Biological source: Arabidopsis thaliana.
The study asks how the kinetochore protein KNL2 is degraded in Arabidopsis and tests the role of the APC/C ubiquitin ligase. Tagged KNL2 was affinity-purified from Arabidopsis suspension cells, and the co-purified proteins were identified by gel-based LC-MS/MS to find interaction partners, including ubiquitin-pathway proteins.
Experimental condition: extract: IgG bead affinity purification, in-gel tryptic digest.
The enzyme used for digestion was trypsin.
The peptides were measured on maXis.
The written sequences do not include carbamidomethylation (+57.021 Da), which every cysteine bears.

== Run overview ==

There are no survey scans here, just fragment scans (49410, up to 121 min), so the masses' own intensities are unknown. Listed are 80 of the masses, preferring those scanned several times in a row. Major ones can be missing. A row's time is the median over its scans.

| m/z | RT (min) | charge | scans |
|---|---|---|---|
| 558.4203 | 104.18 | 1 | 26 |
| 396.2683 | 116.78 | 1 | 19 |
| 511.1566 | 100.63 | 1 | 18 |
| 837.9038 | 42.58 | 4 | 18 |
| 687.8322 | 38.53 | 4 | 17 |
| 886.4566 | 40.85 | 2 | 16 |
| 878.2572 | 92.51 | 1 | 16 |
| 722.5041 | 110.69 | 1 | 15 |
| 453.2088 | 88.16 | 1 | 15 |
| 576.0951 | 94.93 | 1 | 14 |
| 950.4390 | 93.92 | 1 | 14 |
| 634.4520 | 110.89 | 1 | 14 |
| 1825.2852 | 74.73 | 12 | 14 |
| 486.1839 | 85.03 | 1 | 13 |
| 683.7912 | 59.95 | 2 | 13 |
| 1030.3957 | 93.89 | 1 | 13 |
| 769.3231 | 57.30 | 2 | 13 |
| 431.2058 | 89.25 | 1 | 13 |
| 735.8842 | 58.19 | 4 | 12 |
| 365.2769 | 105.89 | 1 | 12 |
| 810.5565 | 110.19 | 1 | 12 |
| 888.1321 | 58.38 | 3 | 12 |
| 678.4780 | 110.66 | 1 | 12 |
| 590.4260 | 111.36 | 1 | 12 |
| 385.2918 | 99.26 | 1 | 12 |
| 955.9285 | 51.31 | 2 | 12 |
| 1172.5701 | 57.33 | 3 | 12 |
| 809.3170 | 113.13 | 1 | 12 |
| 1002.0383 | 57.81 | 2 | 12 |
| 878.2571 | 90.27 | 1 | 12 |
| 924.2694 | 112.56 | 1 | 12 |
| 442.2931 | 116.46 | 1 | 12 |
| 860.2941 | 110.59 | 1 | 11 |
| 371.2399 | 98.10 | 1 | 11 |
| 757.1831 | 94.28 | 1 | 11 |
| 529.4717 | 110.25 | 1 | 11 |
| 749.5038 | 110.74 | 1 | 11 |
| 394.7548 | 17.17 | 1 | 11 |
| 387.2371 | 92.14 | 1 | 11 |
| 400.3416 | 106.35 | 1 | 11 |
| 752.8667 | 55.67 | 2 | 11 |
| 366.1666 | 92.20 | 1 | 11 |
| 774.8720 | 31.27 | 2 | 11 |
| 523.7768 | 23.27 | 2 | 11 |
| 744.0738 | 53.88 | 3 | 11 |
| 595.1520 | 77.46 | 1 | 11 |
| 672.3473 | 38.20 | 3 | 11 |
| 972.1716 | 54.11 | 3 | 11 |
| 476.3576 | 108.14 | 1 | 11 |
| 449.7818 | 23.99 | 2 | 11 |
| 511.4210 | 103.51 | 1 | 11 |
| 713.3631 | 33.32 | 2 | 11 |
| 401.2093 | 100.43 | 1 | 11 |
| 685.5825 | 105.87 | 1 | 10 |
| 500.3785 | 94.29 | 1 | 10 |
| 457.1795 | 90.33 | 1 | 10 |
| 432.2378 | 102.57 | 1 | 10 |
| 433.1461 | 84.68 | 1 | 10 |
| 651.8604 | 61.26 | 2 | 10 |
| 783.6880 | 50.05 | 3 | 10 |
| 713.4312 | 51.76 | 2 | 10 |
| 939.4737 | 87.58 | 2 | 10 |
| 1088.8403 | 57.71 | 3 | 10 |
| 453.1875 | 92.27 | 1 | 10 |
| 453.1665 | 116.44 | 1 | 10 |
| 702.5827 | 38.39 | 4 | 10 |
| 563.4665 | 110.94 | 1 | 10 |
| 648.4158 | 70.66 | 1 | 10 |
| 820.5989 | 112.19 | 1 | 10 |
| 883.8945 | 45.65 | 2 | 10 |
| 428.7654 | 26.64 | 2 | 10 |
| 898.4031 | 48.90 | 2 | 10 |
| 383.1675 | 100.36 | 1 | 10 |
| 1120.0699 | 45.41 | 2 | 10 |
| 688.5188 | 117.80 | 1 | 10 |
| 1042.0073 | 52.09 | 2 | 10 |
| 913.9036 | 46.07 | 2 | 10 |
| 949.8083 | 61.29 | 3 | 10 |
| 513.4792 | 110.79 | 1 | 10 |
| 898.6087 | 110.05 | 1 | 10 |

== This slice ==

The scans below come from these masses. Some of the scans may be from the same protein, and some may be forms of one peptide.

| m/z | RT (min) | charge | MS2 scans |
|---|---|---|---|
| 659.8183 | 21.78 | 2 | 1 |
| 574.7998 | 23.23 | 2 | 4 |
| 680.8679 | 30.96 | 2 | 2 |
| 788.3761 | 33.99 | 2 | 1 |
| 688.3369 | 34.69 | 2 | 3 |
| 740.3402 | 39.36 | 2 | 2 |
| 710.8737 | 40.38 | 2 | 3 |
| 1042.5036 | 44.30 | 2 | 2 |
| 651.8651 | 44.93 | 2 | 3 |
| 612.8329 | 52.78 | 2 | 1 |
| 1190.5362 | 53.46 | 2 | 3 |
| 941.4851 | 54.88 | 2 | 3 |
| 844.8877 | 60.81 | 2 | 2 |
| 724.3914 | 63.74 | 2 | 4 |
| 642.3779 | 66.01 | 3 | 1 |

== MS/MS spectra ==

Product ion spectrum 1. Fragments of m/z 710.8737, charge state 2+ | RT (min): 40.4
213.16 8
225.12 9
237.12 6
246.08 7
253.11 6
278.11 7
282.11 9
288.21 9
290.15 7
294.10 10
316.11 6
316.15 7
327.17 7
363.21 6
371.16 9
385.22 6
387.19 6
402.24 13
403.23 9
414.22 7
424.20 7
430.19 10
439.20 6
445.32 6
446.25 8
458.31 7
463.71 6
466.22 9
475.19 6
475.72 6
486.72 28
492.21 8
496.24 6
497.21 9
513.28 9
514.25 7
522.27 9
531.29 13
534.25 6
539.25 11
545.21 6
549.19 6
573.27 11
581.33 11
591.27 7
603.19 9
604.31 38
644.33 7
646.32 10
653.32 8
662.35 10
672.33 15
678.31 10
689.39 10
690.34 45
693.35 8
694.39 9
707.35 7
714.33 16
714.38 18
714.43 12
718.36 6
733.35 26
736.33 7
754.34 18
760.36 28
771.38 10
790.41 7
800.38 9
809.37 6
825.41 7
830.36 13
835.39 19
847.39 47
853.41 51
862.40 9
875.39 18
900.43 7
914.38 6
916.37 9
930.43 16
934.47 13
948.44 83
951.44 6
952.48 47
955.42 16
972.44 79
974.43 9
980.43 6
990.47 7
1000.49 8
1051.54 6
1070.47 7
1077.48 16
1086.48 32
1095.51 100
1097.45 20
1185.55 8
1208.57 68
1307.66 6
Fragment matches:
290.15 → y2
403.23 → y3
604.31 → y5
733.35 → y6
847.39 → y7
424.20 → y7^2
948.44 → y8
1095.51 → y9
1208.57 → y10
1307.66 → y11
213.16 → b2
385.22 → y3-18
830.36 → y7-17
930.43 → y8-18
539.25 → y9-18^2
492.21 → internal FTNE
Sequence: LVIFTNESNIDR
Estimated confidence: 99%

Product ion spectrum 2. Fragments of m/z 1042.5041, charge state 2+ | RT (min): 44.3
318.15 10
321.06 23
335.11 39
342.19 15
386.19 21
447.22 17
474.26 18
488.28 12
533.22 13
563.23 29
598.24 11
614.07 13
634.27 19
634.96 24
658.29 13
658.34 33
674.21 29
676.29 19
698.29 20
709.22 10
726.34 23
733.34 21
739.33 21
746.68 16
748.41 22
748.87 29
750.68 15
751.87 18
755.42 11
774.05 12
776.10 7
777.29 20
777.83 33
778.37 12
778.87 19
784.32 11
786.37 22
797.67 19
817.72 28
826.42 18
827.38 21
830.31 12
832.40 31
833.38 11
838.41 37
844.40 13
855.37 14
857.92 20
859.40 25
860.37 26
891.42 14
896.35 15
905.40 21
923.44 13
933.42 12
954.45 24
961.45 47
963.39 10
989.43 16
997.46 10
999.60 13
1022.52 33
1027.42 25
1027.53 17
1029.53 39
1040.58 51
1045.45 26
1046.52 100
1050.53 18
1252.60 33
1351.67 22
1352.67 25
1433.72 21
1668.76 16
Fragment matches:
1022.52 → y9
1252.60 → y11
1351.67 → y12
563.23 → b6
634.27 → b7
733.34 → b8
832.40 → b9
961.45 → b10
1433.72 → y13-17
1352.67 → y12 iso1
Sequence: ATSSDTAVVETAQSDDVIFK
Estimated confidence: 90%

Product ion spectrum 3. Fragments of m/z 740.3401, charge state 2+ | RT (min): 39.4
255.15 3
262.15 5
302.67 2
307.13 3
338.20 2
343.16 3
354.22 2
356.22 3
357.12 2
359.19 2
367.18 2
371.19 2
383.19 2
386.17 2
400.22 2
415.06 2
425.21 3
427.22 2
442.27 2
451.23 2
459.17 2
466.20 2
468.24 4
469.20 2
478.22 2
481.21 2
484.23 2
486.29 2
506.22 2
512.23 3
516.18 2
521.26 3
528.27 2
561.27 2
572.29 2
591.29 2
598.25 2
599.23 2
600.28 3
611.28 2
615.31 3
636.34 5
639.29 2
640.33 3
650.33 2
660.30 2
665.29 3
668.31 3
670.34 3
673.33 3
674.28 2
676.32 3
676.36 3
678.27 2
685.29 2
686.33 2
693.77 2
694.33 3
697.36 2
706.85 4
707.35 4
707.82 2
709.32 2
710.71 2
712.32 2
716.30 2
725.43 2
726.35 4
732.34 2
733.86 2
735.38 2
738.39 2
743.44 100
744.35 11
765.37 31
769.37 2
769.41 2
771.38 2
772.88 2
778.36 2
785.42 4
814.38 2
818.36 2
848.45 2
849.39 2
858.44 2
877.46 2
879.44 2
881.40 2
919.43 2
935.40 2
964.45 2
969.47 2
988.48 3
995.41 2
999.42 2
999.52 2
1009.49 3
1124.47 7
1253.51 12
Fragment matches:
262.15 → y2
425.21 → y3
611.28 → y4
668.31 → y5
765.37 → y6
383.19 → y6^2
995.41 → y8
1124.47 → y9
1253.51 → y10
356.22 → b3
600.28 → b5
338.20 → b3-18
572.29 → a5
Sequence: ILEEDDPGWYSR
Estimated confidence: 99%

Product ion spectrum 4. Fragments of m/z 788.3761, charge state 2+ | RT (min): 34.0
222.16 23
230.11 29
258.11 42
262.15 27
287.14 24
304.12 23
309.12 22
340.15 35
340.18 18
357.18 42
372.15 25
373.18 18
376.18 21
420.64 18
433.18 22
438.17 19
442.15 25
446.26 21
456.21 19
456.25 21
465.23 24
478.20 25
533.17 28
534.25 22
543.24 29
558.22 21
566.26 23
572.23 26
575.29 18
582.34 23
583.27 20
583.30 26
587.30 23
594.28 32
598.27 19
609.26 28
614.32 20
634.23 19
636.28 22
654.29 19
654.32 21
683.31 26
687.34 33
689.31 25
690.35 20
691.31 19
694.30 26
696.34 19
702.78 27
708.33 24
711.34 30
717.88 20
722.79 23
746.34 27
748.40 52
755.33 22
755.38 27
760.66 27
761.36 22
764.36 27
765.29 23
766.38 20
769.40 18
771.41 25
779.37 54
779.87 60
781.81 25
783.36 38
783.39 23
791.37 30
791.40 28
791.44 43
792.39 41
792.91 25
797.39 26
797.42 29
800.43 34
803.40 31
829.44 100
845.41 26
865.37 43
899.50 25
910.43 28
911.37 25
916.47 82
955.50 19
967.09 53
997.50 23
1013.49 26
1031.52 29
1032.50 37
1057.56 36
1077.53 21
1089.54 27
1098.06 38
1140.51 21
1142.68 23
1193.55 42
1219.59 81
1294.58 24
Fragment matches:
262.15 → y2
829.44 → y7
916.47 → y8
1031.52 → y9
1219.59 → y11
258.11 → b2
357.18 → b3
1013.49 → y9-18
340.15 → b3-17
230.11 → a2
779.37 → parent-18^2
779.87 → parent-17^2
Sequence: QEVSTDSPIELDSR
Estimated confidence: 90%

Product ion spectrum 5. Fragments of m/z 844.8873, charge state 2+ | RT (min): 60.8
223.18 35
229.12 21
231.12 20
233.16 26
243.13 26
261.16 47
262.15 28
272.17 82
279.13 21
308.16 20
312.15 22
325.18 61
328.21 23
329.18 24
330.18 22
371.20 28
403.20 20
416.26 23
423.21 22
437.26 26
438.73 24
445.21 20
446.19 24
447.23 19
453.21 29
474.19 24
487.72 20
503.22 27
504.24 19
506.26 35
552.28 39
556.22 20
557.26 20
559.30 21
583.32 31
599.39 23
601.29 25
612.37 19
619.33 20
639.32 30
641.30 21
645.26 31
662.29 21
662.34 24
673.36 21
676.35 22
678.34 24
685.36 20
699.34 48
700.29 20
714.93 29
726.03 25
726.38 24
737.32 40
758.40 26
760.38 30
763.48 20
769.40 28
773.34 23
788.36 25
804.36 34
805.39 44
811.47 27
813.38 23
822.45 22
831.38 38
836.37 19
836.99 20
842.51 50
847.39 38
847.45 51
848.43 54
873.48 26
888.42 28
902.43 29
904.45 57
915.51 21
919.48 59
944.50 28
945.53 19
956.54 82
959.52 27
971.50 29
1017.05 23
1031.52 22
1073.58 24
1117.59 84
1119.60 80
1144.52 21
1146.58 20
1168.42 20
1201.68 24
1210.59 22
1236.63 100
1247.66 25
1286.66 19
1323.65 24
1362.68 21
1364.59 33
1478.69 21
Fragment matches:
437.26 → y3
552.28 → y4
699.34 → y5
1364.59 → y10
325.18 → b3
804.36 → b7
308.16 → b3-17
700.29 → b6-17
836.37 → parent-17^2
Sequence: NPLNYDSWFDYVR
Estimated confidence: 90%

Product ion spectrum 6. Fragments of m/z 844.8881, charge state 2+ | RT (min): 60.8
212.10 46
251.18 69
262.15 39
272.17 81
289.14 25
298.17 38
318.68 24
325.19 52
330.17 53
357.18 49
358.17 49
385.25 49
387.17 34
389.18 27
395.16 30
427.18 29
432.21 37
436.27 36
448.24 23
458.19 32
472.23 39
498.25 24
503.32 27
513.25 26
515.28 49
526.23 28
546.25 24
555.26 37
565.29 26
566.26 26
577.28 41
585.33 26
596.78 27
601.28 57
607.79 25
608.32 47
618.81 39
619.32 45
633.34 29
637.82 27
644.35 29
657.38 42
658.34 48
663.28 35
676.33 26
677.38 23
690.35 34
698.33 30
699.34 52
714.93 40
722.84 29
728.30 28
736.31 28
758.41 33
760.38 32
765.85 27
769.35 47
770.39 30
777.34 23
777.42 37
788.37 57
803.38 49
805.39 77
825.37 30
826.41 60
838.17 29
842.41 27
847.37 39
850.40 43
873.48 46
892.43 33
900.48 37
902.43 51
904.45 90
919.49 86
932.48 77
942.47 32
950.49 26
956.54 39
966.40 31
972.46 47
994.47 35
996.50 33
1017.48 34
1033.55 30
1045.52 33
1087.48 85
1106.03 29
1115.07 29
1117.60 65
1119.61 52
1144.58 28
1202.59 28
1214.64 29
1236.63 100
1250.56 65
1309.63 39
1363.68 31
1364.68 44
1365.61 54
Fragment matches:
699.34 → y5
972.46 → y7
1087.48 → y8
1250.56 → y9
212.10 → b2
325.19 → b3
Sequence: NPLNYDSWFDYVR
Estimated confidence: 90%

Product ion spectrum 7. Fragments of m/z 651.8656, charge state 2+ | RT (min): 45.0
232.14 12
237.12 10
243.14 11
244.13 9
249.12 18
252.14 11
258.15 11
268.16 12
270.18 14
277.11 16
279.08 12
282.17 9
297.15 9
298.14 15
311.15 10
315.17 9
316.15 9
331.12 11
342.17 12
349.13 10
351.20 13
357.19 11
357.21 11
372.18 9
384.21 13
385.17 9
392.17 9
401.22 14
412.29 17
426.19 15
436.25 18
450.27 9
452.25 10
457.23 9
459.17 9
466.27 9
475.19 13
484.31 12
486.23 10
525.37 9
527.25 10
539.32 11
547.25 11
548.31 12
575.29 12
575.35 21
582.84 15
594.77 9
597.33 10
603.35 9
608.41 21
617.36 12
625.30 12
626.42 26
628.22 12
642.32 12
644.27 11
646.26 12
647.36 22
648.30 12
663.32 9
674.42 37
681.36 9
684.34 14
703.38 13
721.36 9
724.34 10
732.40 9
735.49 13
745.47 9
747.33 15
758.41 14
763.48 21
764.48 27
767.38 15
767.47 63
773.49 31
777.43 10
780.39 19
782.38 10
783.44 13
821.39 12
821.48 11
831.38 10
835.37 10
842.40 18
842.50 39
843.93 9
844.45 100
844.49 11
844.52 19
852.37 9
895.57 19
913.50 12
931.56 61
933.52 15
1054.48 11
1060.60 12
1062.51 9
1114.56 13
Fragment matches:
575.35 → y5
674.42 → y6
773.49 → y7
844.52 → y8
931.56 → y9
1060.60 → y10
243.14 → b2
372.18 → b3
Sequence: EIESAVVTSVLR
Estimated confidence: 90%

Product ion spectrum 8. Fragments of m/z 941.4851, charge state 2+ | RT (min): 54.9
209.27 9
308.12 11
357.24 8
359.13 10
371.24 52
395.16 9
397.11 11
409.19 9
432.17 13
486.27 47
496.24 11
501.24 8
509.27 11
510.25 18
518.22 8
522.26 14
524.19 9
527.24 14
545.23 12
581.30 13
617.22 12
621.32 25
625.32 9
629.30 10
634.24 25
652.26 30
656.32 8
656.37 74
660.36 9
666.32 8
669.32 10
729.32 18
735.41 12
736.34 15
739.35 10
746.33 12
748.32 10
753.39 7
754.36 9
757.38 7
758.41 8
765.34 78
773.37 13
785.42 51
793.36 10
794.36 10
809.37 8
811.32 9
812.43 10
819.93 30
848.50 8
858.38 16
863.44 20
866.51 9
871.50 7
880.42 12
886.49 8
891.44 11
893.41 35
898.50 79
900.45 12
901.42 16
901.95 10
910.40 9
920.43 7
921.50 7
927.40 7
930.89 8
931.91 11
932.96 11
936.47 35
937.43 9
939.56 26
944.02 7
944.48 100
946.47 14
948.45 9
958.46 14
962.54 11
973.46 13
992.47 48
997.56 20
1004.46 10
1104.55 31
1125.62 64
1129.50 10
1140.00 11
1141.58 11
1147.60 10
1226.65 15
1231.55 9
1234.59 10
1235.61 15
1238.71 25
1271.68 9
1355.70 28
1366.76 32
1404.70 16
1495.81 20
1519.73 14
Fragment matches:
735.41 → y7
848.50 → y8
962.54 → y9
1226.65 → y11
1355.70 → y12
819.93 → y15^2
863.44 → y16^2
656.32 → b7
757.38 → b8
920.43 → b9
509.27 → b6-18
739.35 → b8-18
Sequence: GVSPSVETYNILIGGYGR
Estimated confidence: 90%

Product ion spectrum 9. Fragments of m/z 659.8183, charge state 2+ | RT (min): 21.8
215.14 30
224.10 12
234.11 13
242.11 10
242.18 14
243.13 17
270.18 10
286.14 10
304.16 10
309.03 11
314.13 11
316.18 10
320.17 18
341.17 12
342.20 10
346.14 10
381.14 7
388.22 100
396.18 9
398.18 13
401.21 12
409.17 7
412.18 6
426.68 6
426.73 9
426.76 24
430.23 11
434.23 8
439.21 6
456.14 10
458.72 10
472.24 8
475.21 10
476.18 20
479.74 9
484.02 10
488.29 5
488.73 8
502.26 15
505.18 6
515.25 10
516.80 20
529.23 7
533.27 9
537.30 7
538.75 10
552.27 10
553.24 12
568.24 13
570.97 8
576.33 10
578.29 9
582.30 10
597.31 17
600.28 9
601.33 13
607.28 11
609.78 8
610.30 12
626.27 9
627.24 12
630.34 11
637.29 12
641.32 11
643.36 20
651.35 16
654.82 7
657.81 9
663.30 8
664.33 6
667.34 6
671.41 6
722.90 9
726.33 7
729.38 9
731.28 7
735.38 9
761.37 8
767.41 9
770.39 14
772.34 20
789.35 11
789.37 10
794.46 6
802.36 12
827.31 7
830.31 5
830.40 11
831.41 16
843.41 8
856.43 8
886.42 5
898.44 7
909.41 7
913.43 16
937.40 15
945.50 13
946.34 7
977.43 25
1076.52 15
Fragment matches:
388.22 → y4
502.26 → y5
601.33 → y6
830.40 → y8
977.43 → y9
1076.52 → y10
538.75 → y10^2
243.13 → b2
342.20 → b3
913.43 → y9-64
215.14 → a2
476.18 → internal VM[+15.9949]DN
Sequence: EIVM[+15.9949]DNVNPGSK
Estimated confidence: 99%

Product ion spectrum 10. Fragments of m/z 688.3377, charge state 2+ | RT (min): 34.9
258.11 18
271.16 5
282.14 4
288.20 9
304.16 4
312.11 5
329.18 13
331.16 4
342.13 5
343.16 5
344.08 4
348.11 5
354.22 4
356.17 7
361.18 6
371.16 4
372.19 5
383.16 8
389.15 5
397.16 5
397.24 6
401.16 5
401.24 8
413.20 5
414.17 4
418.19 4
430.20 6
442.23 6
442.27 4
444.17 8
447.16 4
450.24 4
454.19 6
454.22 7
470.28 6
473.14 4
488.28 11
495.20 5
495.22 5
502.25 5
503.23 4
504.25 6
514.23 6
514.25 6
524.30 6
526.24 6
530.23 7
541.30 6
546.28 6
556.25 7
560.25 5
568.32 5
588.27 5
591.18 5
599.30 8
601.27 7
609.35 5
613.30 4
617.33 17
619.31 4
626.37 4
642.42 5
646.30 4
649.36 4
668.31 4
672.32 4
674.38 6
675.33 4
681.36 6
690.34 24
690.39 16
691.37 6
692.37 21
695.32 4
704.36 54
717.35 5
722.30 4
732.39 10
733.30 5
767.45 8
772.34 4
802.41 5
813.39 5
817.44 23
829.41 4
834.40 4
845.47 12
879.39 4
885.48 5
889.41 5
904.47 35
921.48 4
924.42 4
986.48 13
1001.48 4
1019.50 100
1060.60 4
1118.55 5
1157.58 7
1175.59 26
Fragment matches:
288.20 → y2
488.28 → y4
617.33 → y5
704.36 → y6
817.44 → y7
904.47 → y8
1019.50 → y9
1118.55 → y10
1175.59 → y11
258.11 → b3
672.32 → b7
470.28 → y4-18
599.30 → y5-18
1001.48 → y9-18
1157.58 → y11-18
454.19 → b5-18
401.16 → internal EGVD
Sequence: AEGVDSLSEAELR
Estimated confidence: 99%

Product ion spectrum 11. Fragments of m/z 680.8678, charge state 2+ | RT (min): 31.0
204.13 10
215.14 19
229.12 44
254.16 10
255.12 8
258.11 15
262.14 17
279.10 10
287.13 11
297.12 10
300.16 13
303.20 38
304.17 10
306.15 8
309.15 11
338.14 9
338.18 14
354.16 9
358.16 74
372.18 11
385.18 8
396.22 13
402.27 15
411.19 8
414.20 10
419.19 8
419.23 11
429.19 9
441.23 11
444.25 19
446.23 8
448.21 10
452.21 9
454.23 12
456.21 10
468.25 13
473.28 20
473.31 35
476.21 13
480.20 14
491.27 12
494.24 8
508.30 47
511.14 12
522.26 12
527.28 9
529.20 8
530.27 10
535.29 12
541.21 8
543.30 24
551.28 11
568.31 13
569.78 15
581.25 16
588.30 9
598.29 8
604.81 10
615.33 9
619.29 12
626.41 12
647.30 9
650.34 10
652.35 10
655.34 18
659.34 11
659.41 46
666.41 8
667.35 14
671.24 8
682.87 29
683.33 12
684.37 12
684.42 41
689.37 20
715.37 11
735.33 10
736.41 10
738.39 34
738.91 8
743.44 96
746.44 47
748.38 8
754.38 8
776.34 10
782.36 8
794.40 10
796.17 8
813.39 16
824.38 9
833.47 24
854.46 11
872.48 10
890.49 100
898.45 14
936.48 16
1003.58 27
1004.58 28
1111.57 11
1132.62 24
Fragment matches:
204.13 → y2
303.20 → y3
402.27 → y4
473.31 → y5
659.41 → y7
746.44 → y8
833.47 → y9
890.49 → y10
1003.58 → y11
1132.62 → y12
229.12 → b2
358.16 → b3
872.48 → y10-18
1004.58 → y11 iso1
Sequence: VEELGSSSVAVVGK
Estimated confidence: 99%

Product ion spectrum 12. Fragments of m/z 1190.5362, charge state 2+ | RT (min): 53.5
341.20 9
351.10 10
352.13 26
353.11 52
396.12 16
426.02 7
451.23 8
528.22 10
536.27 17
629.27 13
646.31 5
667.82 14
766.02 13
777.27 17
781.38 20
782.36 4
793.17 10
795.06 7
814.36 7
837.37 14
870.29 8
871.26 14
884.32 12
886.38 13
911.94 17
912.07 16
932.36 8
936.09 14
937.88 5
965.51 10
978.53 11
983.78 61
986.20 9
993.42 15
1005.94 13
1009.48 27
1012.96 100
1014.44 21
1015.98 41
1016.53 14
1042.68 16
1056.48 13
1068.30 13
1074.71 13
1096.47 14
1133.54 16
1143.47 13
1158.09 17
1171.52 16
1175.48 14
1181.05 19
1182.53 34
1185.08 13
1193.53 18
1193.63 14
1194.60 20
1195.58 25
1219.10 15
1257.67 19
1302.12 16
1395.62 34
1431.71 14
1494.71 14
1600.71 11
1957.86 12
Fragment matches:
536.27 → y4
781.38 → y7
1009.48 → y9
1395.62 → y13
1494.71 → y14
886.38 → b8
1056.48 → b10
1957.86 → b19
Sequence: VDIDQADEVAEADEVSSALM[+15.9949]EK
Estimated confidence: 90%

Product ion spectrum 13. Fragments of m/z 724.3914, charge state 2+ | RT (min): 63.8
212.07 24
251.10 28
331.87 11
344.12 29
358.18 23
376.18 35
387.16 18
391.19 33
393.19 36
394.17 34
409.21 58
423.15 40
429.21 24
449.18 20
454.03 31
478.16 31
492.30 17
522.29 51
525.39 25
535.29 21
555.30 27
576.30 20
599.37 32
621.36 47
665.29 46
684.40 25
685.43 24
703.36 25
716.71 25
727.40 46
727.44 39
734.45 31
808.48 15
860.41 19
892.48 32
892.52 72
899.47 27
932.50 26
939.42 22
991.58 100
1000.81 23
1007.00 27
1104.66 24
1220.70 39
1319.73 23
Fragment matches:
409.21 → y3
522.29 → y4
621.36 → y5
734.45 → y6
892.52 → y8
991.58 → y9
1104.66 → y10
344.12 → b3
391.19 → y3-18
212.07 → b2-17
Sequence: NNDLVSALVLFDK
Estimated confidence: 99%

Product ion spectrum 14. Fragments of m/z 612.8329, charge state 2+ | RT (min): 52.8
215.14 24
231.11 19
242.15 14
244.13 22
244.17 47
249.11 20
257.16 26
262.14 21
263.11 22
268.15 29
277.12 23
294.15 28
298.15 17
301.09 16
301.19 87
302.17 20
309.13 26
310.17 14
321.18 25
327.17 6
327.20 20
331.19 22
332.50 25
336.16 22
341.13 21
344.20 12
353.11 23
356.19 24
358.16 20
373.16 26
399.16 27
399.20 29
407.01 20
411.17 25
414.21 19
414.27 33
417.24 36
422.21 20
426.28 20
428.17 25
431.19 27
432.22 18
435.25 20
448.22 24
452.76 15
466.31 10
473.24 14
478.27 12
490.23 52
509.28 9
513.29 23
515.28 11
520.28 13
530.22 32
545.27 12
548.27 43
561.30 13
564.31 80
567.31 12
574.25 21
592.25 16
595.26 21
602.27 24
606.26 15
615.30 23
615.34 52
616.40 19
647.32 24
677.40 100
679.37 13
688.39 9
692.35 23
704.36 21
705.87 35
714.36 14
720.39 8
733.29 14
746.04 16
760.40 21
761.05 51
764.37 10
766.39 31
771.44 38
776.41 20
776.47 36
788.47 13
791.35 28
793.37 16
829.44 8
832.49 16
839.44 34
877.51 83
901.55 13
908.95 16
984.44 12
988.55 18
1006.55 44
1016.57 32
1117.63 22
Fragment matches:
417.24 → y3
564.31 → y4
677.40 → y5
776.47 → y6
877.51 → y7
1006.55 → y8
548.27 → b5
988.55 → y8-18
431.19 → b4-18
520.28 → a5
Sequence: AFETVIFLER
Estimated confidence: 99%

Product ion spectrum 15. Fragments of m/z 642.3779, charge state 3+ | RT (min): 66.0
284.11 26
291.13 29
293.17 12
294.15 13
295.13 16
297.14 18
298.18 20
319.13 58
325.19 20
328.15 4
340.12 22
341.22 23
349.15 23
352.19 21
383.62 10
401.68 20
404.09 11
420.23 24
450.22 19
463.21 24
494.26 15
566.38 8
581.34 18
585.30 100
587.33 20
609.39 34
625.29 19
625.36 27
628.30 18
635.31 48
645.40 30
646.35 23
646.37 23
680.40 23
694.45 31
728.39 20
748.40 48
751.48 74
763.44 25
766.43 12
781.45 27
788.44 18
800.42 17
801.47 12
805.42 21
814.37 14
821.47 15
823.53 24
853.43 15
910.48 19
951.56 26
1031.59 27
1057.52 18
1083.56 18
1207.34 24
Fragment matches:
420.23 → y3
635.31 → y5
748.40 → y6
1031.59 → y9
581.34 → b5
680.40 → b6
781.45 → b7
951.56 → b9
763.44 → b7-18
801.47 → b15-17^2
625.36 → internal PDVVTL
Sequence: IRPDVVTLGILINTLCK
Estimated confidence: 99%

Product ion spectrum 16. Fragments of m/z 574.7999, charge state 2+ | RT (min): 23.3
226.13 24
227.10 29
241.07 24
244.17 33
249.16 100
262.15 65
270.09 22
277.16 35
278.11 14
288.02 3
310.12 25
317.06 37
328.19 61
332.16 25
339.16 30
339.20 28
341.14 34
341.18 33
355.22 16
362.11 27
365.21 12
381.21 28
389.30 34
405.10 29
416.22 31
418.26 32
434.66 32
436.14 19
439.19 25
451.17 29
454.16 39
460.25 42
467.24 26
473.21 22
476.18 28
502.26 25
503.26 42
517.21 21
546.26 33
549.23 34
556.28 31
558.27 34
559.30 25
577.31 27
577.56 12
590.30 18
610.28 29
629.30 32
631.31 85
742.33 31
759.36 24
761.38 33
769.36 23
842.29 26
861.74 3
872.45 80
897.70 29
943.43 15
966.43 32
Fragment matches:
244.17 → y2
502.26 → y5
631.31 → y6
759.36 → y7
872.45 → y8
277.16 → b2
341.18 → y3-17
742.33 → y7-17
249.16 → a2
Sequence: YLIQESGNPK
Estimated confidence: 99%

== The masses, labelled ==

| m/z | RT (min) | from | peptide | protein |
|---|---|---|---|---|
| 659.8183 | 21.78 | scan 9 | EIVM[+15.9949]DNVNPGSK | ACBP4 |
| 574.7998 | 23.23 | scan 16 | YLIQESGNPK | TRN1 |
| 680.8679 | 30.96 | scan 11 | VEELGSSSVAVVGK | CLMP1 |
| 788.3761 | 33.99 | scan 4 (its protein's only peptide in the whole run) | QEVSTDSPIELDSR | SWA2 (rests on one peptide) |
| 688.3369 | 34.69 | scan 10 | AEGVDSLSEAELR | LETM1 |
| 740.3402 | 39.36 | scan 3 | ILEEDDPGWYSR | ACBP4 |
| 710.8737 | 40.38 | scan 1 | LVIFTNESNIDR | ZDP |
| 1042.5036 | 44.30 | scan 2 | ATSSDTAVVETAQSDDVIFK | AMY3 |
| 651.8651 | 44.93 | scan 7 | EIESAVVTSVLR | WAP |
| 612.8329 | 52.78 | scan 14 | AFETVIFLER | ZDP |
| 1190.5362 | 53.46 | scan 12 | VDIDQADEVAEADEVSSALM[+15.9949]EK | LETM1 |
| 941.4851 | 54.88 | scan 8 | GVSPSVETYNILIGGYGR | At5g12100 |
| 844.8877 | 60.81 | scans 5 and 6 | NPLNYDSWFDYVR | MCL19.3 |
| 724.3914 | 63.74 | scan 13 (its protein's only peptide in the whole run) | NNDLVSALVLFDK | At3g54980 (rests on one peptide) |
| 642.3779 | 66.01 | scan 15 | IRPDVVTLGILINTLCK | At3g61520 (or a close relative) |

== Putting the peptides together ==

- Scans 1 and 14: 2 peptides of Polynucleotide 3'-phosphatase ZDP (ZDP, Q84JE8). These scans cover residues 503-512 and 565-576 of its 694 residues.
- Scans 3 and 9: 2 peptides of Acyl-CoA-binding domain-containing protein 4 (ACBP4, Q9MA55). These scans cover residues 96-107 and 527-538 of its 668 residues.
- Scans 10 and 12: 2 peptides of Mitochondrial proton/calcium exchanger protein (LETM1, F4J9G6). These scans cover residues 418-430 and 639-660 of its 760 residues.